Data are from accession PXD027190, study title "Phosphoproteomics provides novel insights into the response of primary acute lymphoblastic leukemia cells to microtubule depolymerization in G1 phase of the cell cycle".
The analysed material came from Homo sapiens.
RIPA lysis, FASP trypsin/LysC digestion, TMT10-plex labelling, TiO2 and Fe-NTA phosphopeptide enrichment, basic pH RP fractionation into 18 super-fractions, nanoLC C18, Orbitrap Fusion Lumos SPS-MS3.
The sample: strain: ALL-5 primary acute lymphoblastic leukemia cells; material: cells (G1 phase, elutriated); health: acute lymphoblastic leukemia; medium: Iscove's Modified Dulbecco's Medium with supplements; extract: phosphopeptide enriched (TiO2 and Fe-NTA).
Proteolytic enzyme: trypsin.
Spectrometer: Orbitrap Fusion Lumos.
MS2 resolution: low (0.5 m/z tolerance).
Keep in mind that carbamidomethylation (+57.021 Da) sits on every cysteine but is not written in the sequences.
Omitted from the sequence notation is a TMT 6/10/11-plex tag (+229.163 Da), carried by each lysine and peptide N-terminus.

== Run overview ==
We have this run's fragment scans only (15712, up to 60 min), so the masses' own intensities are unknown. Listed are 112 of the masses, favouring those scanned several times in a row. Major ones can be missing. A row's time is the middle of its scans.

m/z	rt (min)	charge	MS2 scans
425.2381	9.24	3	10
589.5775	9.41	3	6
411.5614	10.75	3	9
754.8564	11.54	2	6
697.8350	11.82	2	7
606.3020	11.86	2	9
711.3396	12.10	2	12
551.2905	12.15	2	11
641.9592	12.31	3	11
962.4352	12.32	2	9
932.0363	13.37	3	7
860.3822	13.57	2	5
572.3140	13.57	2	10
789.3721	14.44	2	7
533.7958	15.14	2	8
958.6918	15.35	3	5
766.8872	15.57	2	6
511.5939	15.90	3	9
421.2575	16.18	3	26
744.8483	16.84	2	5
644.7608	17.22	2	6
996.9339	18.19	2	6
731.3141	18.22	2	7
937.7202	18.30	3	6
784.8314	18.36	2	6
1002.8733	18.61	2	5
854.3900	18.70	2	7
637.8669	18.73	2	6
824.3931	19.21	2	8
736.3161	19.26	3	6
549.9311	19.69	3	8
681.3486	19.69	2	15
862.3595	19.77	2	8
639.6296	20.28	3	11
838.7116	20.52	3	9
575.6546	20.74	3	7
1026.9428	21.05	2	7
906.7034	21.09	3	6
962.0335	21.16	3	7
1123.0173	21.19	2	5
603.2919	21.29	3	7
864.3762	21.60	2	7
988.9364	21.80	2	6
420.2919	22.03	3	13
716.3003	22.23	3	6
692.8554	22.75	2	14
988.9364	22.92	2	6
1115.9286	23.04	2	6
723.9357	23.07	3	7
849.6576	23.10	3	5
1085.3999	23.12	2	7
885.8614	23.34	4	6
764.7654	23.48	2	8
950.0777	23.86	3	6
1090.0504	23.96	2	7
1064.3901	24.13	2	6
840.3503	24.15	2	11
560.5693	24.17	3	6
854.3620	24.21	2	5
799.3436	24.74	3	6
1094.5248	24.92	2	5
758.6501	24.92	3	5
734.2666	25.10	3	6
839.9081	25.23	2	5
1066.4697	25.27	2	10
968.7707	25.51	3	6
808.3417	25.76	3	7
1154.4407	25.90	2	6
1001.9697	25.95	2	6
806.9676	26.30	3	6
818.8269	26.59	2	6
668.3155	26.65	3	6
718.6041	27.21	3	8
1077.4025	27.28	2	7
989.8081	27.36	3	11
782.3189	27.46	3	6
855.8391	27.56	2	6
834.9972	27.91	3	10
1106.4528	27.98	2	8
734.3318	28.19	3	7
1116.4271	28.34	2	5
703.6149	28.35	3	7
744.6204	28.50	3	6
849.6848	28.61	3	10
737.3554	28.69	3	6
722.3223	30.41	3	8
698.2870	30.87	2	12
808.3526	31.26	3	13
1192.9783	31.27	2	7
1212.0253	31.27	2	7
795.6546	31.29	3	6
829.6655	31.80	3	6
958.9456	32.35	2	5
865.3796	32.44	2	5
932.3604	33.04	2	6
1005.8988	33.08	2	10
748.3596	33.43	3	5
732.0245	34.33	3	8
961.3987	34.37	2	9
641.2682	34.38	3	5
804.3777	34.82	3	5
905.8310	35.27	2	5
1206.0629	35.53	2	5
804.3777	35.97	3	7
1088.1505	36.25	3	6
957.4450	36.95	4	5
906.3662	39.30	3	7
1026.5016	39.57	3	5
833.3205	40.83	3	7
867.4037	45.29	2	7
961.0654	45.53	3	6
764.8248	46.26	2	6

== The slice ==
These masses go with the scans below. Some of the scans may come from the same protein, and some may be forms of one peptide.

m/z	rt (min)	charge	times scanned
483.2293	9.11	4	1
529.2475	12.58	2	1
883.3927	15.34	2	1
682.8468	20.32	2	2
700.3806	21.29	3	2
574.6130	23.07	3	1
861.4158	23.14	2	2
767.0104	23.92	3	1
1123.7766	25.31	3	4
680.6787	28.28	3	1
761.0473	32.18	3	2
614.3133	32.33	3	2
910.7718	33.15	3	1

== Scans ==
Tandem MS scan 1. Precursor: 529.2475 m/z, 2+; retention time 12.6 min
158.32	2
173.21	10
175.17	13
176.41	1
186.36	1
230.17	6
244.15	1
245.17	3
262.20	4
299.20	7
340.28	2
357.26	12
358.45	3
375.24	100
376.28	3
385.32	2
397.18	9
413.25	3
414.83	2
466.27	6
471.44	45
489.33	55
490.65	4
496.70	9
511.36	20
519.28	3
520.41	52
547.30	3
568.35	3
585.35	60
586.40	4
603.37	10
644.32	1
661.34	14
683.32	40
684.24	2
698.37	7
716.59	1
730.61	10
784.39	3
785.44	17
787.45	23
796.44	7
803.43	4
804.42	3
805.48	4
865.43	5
Proposed sequence: S[+79.9663]NGDLSR
Confidence in the match: 0.99
Other contenders: n/a
Protein: F-BAR domain only protein 1 (FCHO1, O14526)
Ion assignments: y1 at 175.17; y2-H2O at 244.15; y2-NH3 at 245.17; y2 at 262.20; y3-H2O at 357.26; y3-H2O iso1 at 358.45; y3 at 375.24; y3 iso1 at 376.28; b1 at 397.18; b2-H3PO4 at 413.25; b2 at 511.36; precursor-H2O(2+) at 520.41; y5 at 547.30; b3 at 568.35; b4-H3PO4 at 585.35; b4-H3PO4 iso1 at 586.40; y6-NH3 at 644.32; y6 at 661.34; b4 at 683.32; b4 iso1 at 684.24; b5-H3PO4 at 698.37; b6-H3PO4 at 785.44; b5 at 796.44; b6-H2O at 865.43

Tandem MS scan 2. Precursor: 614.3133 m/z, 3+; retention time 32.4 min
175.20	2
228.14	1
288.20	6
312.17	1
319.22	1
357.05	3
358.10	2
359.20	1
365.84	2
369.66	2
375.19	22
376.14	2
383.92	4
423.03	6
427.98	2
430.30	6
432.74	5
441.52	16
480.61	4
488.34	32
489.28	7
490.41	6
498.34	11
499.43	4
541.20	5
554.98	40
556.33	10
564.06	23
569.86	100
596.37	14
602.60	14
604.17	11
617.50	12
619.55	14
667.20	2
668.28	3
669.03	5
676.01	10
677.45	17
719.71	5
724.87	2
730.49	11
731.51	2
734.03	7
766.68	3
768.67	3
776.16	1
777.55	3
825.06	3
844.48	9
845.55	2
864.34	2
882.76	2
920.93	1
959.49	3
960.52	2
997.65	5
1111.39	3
Proposed sequence: SLSS[+79.9663]PTDNLELSLR
Confidence in the match: 0.70
Other contenders: SLS[+79.9663]SPTDNLELSLR [0.15]; SLSSPT[+79.9663]DNLELSLR [0.10]
The doubt is over which residue is modified.
Protein: ARF GTPase-activating protein GIT1 (GIT1, Q9Y2X7)
Ion assignments for the leading candidate: y2 at 288.20; y6(2+) at 365.84; y3 at 375.19; y3 iso1 at 376.14; y7(2+) at 423.03; b2 at 430.30; y4 at 488.34; b8(2+) at 556.33; b9-H3PO4(2+) at 564.06; y5 at 617.50; b10-H2O(2+) at 668.28; b10(2+) at 677.45; y6 at 730.49; y6 iso1 at 731.51; b11(2+) at 734.03; b12(2+) at 777.55; b13-H2O(2+) at 825.06; y7 at 844.48; y7 iso1 at 845.55; y8 at 959.49; y8 iso1 at 960.52; b8 at 1111.39

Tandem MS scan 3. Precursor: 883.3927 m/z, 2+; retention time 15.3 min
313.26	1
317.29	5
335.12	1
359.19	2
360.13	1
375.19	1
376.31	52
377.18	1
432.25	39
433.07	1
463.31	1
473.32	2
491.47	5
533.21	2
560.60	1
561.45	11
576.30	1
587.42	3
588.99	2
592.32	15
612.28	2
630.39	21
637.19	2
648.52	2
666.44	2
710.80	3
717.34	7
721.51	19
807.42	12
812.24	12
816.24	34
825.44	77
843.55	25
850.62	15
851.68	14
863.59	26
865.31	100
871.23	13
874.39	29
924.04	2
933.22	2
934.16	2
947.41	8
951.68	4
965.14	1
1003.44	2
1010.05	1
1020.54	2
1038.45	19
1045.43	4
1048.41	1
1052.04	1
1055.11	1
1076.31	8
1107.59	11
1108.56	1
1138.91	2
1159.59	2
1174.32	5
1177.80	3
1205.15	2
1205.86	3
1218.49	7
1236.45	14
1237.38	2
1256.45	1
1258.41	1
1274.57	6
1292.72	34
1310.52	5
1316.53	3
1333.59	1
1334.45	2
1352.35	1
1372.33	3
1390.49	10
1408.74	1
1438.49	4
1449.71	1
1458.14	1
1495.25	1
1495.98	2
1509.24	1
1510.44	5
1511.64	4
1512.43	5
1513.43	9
Proposed sequence: SDES[+79.9663]STEETDK
Confidence in the match: 0.50
Other contenders: SDESS[+79.9663]TEETDK [0.45]
The doubt is over which residue is modified.
Protein: THO complex subunit 2 (THOC2, Q8NI27)
Ion assignments for the leading candidate: b1 at 317.29; y1 at 376.31; y1 iso1 at 377.18; b2 at 432.25; b2 iso1 at 433.07; y2-H2O at 473.32; y2 at 491.47; b3 at 561.45; y3 at 592.32; b4-H3PO4 at 630.39; b5-H3PO4 at 717.34; y4 at 721.51; y5 at 850.62; precursor-H2O(2+) at 874.39; b7-H3PO4 at 947.41; y6 at 951.68; y7 at 1038.45; b7 at 1045.43; b8-H3PO4 at 1076.31; y8-H3PO4 at 1107.59; y8-H3PO4 iso1 at 1108.56; b8 at 1174.32; y9-H3PO4 at 1236.45; y9-H3PO4 iso1 at 1237.38; b10-H3PO4 at 1292.72; y9-H2O at 1316.53; b10-H2O at 1372.33; b10 at 1390.49

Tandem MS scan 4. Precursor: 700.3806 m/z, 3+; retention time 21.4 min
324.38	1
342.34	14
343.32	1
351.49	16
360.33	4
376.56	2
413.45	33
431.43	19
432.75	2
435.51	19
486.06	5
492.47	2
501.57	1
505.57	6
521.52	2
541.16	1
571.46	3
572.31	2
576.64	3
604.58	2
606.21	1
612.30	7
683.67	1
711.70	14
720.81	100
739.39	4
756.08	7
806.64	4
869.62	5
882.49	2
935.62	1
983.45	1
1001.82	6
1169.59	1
Proposed sequence: no confident match

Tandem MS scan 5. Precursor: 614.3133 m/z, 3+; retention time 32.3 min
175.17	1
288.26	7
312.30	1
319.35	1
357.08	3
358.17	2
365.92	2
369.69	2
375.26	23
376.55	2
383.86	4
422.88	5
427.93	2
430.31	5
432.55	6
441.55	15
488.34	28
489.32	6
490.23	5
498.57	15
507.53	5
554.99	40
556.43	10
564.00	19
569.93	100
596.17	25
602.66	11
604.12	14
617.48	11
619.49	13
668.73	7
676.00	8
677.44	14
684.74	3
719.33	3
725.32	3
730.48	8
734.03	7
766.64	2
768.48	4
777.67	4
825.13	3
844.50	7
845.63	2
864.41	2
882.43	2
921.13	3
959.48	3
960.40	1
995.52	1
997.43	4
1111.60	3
Proposed sequence: SLSS[+79.9663]PTDNLELSLR
Confidence in the match: 0.60
Other contenders: SLSSPT[+79.9663]DNLELSLR [0.25]; SLS[+79.9663]SPTDNLELSLR [0.15]
The doubt is over which residue is modified.
Protein: ARF GTPase-activating protein GIT1 (GIT1, Q9Y2X7)
Ion assignments for the leading candidate: y1 at 175.17; y2 at 288.26; y6(2+) at 365.92; y3 at 375.26; y7(2+) at 422.88; b2 at 430.31; y4 at 488.34; b8-H3PO4(2+) at 507.53; b8(2+) at 556.43; b9-H3PO4(2+) at 564.00; y5 at 617.48; b10(2+) at 677.44; y6 at 730.48; b11(2+) at 734.03; b12-H2O(2+) at 768.48; b13-H2O(2+) at 825.13; y7 at 844.50; y7 iso1 at 845.63; b6-H2O at 864.41; b6 at 882.43; y8 at 959.48; y8 iso1 at 960.40; b7 at 997.43; b8 at 1111.60

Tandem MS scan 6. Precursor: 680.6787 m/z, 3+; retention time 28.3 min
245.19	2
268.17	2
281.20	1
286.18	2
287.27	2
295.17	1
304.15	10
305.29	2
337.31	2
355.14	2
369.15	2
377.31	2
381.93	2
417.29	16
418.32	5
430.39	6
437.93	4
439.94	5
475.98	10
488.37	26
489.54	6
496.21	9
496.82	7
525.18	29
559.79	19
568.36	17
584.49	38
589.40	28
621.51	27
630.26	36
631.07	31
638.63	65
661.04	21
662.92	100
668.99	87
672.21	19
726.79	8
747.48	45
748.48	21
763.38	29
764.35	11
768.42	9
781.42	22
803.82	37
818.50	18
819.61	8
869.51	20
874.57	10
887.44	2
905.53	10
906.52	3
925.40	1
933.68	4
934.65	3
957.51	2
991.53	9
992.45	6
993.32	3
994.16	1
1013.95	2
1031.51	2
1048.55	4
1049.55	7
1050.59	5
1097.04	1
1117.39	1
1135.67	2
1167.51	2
Proposed sequence: SLS[+79.9663]PSPLGSSAASTALER
Confidence in the match: 0.70
Other contenders: SLSPS[+79.9663]PLGSSAASTALER [0.30]
The doubt is over which residue is modified.
Protein: F-BAR domain only protein 1 (FCHO1, O14526)
Ion assignments for the leading candidate: y2-NH3 at 287.27; y2 at 304.15; y3 at 417.29; y3 iso1 at 418.32; b2 at 430.39; b8-H3PO4(2+) at 475.98; y4 at 488.37; y4 iso1 at 489.54; y10(2+) at 496.82; b9(2+) at 568.36; y5 at 589.40; y13-H2O(2+) at 621.51; y13(2+) at 630.26; b11-H2O(2+) at 638.63; b13(2+) at 726.79; y7 at 747.48; y7 iso1 at 748.48; b5-H2O or b15-H3PO4(2+) at 763.38; b5 at 781.42; y8 at 818.50; y8 iso1 at 819.61; y9-H2O at 887.44; y9 at 905.53; y9 iso1 at 906.52; b17(2+) at 933.68; b7 at 991.53; b8 at 1048.55; y11 at 1049.55; y11 iso1 at 1050.59; b9 at 1135.67

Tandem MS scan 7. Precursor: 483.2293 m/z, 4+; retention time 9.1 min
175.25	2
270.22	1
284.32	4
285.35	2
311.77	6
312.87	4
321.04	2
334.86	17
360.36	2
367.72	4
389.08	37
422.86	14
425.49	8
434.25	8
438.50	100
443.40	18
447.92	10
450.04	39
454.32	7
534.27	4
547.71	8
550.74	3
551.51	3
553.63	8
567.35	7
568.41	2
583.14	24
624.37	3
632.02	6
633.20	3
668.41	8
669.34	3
Proposed sequence: AEHTPM[+15.9949]APGGS[+79.9663]THRR
Confidence in the match: 0.80
Other contenders: AEHTPM[+15.9949]APGGST[+79.9663]HRR [0.15]
The doubt is over which residue is modified.
Protein: ARF GTPase-activating protein GIT1 (GIT1, Q9Y2X7)
Ion assignments for the leading candidate: y1 at 175.25; b4(2+) at 334.86; y11-H3PO4(3+) or y10(3+) at 389.08; y12-H3PO4(3+) at 422.86; y8-H3PO4(2+) or y7(2+) at 425.49; b6-H2O(2+) at 447.92; b3 at 567.35; b3 iso1 at 568.41; y10(2+) or y11-H3PO4(2+) at 583.14; b4 at 668.41; b4 iso1 at 669.34

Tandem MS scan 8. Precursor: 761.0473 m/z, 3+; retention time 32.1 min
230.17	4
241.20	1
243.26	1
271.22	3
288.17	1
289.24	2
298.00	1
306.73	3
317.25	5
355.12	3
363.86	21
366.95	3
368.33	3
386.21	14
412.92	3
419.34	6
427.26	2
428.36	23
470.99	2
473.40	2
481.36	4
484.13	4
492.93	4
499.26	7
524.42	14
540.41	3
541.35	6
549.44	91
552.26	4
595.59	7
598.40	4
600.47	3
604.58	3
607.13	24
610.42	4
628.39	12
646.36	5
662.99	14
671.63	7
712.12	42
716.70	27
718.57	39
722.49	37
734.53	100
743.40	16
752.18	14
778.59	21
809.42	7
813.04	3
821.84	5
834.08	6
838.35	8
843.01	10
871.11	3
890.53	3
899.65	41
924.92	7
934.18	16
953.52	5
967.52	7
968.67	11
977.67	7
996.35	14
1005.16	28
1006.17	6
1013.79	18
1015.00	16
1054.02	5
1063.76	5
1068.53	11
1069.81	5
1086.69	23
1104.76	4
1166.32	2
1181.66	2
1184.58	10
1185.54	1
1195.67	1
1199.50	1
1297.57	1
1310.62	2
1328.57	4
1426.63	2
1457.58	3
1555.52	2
Proposed sequence: SS[+79.9663]LETLEDIEENAPLRR
Confidence in the match: 0.90
Other contenders: S[+79.9663]SLETLEDIEENAPLRR [0.05]
The doubt is over which residue is modified.
Protein: CDK5 and ABL1 enzyme substrate 1 (CABLES1, Q8TDN4)
Ion assignments for the leading candidate: y4(2+) at 271.22; y5(2+) at 306.73; b1 at 317.25; y6(2+) or b4(2+) at 363.86; b2-H3PO4 at 386.21; y3-NH3 at 427.26; y7(2+) at 428.36; b2 at 484.13; y8(2+) at 492.93; b3-H3PO4 at 499.26; y4-NH3 at 524.42; y4 at 541.35; y9(2+) at 549.44; b9-H3PO4(2+) at 600.47; y10(2+) at 607.13; b4-H3PO4 at 628.39; y11(2+) at 671.63; y13(2+) or b11(2+) at 778.59; b5-H2O at 809.42; b13-H3PO4(2+) at 821.84; y7-NH3 at 838.35; y14(2+) at 843.01; y15(2+) at 899.65; y16-H3PO4(2+) at 934.18; b16-H3PO4(2+) at 1005.16; b16(2+) at 1054.02; b8-H3PO4 at 1086.69; b8 at 1184.58; b8 iso1 at 1185.54; b9-H3PO4 at 1199.50; b9 at 1297.57; b10-H3PO4 at 1328.57; b10 at 1426.63; b11-H3PO4 at 1457.58

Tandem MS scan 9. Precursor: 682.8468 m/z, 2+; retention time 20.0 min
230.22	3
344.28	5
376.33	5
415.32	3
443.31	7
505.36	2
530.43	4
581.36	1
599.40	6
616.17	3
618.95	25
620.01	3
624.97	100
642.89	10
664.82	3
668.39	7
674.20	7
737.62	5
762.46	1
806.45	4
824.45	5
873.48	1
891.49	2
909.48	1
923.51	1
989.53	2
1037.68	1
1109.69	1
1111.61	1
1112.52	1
Proposed sequence: NVSS[+79.9663]YEK
Confidence in the match: 0.95
Other contenders: n/a
Protein: Protein kinase C and casein kinase substrate in neurons protein 2 (PACSIN2, Q9UNF0)
Ion assignments: b1 at 344.28; y1 at 376.33; a2 at 415.32; b2 at 443.31; y2 at 505.36; b3 at 530.43; b4-H3PO4 at 599.40; y3 at 668.39; y4-H3PO4 at 737.62; b5-H3PO4 at 762.46; y5-H3PO4 at 824.45; b6-H3PO4 at 891.49; y6-H3PO4 at 923.51; b6 at 989.53

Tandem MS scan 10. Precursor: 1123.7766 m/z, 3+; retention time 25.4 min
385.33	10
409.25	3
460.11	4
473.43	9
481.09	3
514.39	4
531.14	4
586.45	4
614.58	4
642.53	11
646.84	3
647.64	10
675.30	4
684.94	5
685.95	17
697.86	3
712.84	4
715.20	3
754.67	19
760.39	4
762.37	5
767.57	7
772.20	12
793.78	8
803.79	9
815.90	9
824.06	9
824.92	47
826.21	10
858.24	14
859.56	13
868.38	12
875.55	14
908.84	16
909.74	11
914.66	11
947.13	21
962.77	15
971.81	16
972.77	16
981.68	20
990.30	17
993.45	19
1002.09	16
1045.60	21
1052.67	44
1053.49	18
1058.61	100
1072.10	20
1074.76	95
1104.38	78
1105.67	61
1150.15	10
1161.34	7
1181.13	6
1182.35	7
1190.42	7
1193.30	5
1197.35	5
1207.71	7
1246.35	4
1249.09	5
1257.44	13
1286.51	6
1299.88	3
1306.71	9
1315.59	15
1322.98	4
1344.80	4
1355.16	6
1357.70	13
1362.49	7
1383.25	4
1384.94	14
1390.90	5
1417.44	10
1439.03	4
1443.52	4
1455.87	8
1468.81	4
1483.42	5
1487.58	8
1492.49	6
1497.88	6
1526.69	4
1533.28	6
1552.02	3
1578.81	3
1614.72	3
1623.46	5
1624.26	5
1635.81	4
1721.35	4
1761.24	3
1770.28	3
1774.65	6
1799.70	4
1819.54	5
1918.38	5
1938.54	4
Proposed sequence: SQSDLDDQHDYDS[+79.9663]VASDEDT[+79.9663]DQEPLR
Confidence in the match: 0.65
Other contenders: SQSDLDDQHDYDS[+79.9663]VAS[+79.9663]DEDTDQEPLR [0.30]
The doubt is over which residue is modified.
Protein: ARF GTPase-activating protein GIT1 (GIT1, Q9Y2X7)
Ion assignments for the leading candidate: y3 at 385.33; y5 at 642.53; b4 at 647.64; b10(2+) at 685.95; b5 at 760.39; b11(2+) at 767.57; b12(2+) at 824.92; b13-H3PO4(2+) at 859.56; b6 at 875.55; y23(3+) at 947.13; b7 at 990.30; b15(2+) at 993.45; b17-H3PO4(2+) at 1045.60; b18-H2O(2+) at 1150.15; y19(2+) at 1190.42; y11-H3PO4 at 1286.51; b21-H3PO4(2+) at 1315.59; y12-H3PO4 at 1357.70; y12 at 1455.87

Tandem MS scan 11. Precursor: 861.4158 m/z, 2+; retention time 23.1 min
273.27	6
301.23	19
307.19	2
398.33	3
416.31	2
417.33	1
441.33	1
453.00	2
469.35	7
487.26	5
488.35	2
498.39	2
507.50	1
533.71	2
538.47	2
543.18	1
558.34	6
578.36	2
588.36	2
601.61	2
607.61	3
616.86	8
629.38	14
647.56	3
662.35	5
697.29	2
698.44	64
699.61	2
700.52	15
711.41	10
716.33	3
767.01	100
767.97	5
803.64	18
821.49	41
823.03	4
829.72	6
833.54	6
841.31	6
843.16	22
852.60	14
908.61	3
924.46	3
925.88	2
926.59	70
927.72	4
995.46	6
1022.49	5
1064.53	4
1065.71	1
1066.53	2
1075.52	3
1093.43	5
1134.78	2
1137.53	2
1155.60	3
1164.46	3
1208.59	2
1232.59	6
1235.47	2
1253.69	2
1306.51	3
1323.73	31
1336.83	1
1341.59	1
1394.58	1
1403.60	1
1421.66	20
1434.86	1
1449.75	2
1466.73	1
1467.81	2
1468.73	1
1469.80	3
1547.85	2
Proposed sequence: APACS[+79.9663]PEAAAAQLR
Confidence in the match: 0.99
Other contenders: n/a
Protein: F-BAR domain only protein 1 (FCHO1, O14526)
Ion assignments: a1 at 273.27; b1 at 301.23; y3 at 416.31; y4 at 487.26; y4 iso1 at 488.35; y5 at 558.34; b4 or y6 at 629.38; y13-H3PO4(2+) at 662.35; b5-H3PO4 at 698.44; b5-H3PO4 iso1 at 699.61; y7 at 700.52; y13(2+) at 711.41; precursor-H2O(2+) at 852.60; y9-H2O at 908.61; b7-H3PO4 at 924.46; y9 at 926.59; y9 iso1 at 927.72; b7 at 1022.49; b9-H3PO4 at 1066.53; b10-H3PO4 at 1137.53; y11-H3PO4 at 1155.60; b9 at 1164.46; b11-H3PO4 at 1208.59; y13-H3PO4 at 1323.73; y13 at 1421.66; b13-H3PO4 at 1449.75

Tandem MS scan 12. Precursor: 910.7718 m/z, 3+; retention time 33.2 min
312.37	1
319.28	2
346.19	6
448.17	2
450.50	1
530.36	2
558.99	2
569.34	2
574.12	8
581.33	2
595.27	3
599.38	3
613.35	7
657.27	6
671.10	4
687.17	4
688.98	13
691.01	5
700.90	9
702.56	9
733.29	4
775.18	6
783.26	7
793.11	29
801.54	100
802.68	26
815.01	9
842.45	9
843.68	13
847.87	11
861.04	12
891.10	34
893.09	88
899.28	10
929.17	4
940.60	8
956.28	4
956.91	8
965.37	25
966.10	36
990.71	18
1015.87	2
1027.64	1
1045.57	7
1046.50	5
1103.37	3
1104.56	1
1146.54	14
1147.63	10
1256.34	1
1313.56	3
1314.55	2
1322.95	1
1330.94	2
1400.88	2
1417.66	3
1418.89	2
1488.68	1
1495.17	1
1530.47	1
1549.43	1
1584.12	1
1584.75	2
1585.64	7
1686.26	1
Proposed sequence: GVSASAVPFTPSSPLLSCS[+79.9663]QEGSR
Confidence in the match: 0.50
Other contenders: GVSASAVPFTPSSPLLS[+79.9663]CSQEGSR [0.35]
The doubt is over which residue is modified.
Protein: ARF GTPase-activating protein GIT1 (GIT1, Q9Y2X7)
Ion assignments for the leading candidate: b5-H2O at 613.35; y12(2+) at 700.90; b6 at 702.56; y14(2+) at 793.11; b7 at 801.54; b7 iso1 at 802.68; y15(2+) at 843.68; y17-H2O(2+) or y17-NH3(2+) at 956.91; y17(2+) at 965.37; b9 at 1045.57; b9 iso1 at 1046.50; y9 at 1103.37; y9 iso1 at 1104.56; b10 at 1146.54; b10 iso1 at 1147.63; y11 at 1313.56; y11 iso1 at 1314.55; b12 at 1330.94; b13 at 1417.66; y14 at 1584.75

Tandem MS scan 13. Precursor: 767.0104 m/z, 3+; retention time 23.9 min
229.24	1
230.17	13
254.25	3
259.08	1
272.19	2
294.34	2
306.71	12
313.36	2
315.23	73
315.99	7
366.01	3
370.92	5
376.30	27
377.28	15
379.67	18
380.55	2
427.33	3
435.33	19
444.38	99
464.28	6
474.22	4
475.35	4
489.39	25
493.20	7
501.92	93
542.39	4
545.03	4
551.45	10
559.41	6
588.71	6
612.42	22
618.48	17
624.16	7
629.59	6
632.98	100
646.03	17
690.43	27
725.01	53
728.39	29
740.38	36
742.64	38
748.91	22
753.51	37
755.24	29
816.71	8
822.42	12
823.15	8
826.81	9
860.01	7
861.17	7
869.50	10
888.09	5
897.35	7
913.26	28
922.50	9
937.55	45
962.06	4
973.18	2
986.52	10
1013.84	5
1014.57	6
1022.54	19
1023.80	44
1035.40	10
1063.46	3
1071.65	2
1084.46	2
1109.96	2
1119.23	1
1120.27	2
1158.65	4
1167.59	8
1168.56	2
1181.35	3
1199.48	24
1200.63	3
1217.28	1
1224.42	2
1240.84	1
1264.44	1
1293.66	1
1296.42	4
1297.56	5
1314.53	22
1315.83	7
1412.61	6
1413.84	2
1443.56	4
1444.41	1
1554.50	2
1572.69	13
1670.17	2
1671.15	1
Proposed sequence: FSSSDS[+79.9663]DFDDEEPRK
Confidence in the match: 0.85
Other contenders: FSSS[+79.9663]DSDFDDEEPRK [0.10]
The doubt is over which residue is modified.
Protein: F-BAR domain only protein 1 (FCHO1, O14526)
Ion assignments for the leading candidate: y3(2+) at 315.23; y1 at 376.30; y4(2+) at 379.67; y5(2+) at 444.38; b2 at 464.28; y6(2+) at 501.92; b3 at 551.45; y7(2+) at 559.41; y3-NH3 at 612.42; y3 at 629.59; y8(2+) at 632.98; y9(2+) at 690.43; y10-H3PO4(2+) at 725.01; y4-H2O at 740.38; b5 at 753.51; b6-H3PO4 or y11-H2O(2+) at 822.42; b12-H2O(2+) at 826.81; y5-H2O or y13-H3PO4(2+) at 869.50; b14-H3PO4(2+) or y14-H3PO4(2+) at 913.26; b7-H3PO4 at 937.55; y14(2+) at 962.06; b7 at 1035.40; b8-H3PO4 at 1084.46; b9-H3PO4 at 1199.48; b9-H3PO4 iso1 at 1200.63; b9 at 1297.56; b10-H3PO4 at 1314.53; b10 at 1412.61; b11-H3PO4 at 1443.56; b11-H3PO4 iso1 at 1444.41; b12-H3PO4 at 1572.69

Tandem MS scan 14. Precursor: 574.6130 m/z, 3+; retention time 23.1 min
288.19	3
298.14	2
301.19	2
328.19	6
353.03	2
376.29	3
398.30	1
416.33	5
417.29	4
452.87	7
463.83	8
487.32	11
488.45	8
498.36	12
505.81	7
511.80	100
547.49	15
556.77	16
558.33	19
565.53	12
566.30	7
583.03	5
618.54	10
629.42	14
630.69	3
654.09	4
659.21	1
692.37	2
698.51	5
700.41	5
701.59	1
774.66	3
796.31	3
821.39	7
Same neutral mass as scan 11, in a different charge state and at about the same time. Shared peaks include that scan's b1, y3, y4, y5 and y7.
Proposed sequence: APACS[+79.9663]PEAAAAQLR
Confidence in the match: 0.99
Other contenders: n/a
Protein: F-BAR domain only protein 1 (FCHO1, O14526)
Ion assignments: y2 at 288.19; b1 at 301.19; y3 at 416.33; y9(2+) at 463.83; y4 at 487.32; b8-H3PO4(2+) or y10-H3PO4(2+) at 498.36; b7(2+) at 511.80; y10(2+) or b8(2+) at 547.49; y5 at 558.33; b10(2+) or y11-H2O(2+) at 618.54; y6 at 629.42; b5-H3PO4 at 698.51; y7 at 700.41; y7 iso1 at 701.59; b5 at 796.31

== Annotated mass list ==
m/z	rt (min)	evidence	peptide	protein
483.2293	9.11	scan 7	AEHTPM[+15.9949]APGGS[+79.9663]THRR (site uncertain)	GIT1
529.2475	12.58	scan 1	S[+79.9663]NGDLSR	FCHO1
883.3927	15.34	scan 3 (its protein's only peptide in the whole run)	SDES[+79.9663]STEETDK (site uncertain)	THOC2 (rests on one peptide)
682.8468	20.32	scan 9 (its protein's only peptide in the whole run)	NVSS[+79.9663]YEK	PACSIN2 (rests on one peptide)
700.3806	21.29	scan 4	unknown	-
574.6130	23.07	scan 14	APACS[+79.9663]PEAAAAQLR	FCHO1
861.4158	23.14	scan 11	APACS[+79.9663]PEAAAAQLR	FCHO1
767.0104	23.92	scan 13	FSSSDS[+79.9663]DFDDEEPRK (site uncertain)	FCHO1
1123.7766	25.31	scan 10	SQSDLDDQHDYDS[+79.9663]VASDEDT[+79.9663]DQEPLR (site uncertain)	GIT1
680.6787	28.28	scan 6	SLS[+79.9663]PSPLGSSAASTALER (site uncertain)	FCHO1
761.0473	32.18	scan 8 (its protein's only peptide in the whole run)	SS[+79.9663]LETLEDIEENAPLRR (site uncertain)	CABLES1 (rests on one peptide)
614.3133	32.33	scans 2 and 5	SLSS[+79.9663]PTDNLELSLR (site uncertain)	GIT1
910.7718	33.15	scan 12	GVSASAVPFTPSSPLLSCS[+79.9663]QEGSR (site uncertain)	GIT1

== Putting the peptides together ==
- Scans 1, 6, 11, 13 and 14: 4 peptides of F-BAR domain only protein 1 (FCHO1, O14526). These scans cover residues 342-356, 368-381 and 576-600 of its 889 residues.
- Scans 2, 5, 7, 10 and 12: 4 peptides of ARF GTPase-activating protein GIT1 (GIT1, Q9Y2X7). These scans cover residues 359-398, 488-502 and 559-582 of its 761 residues.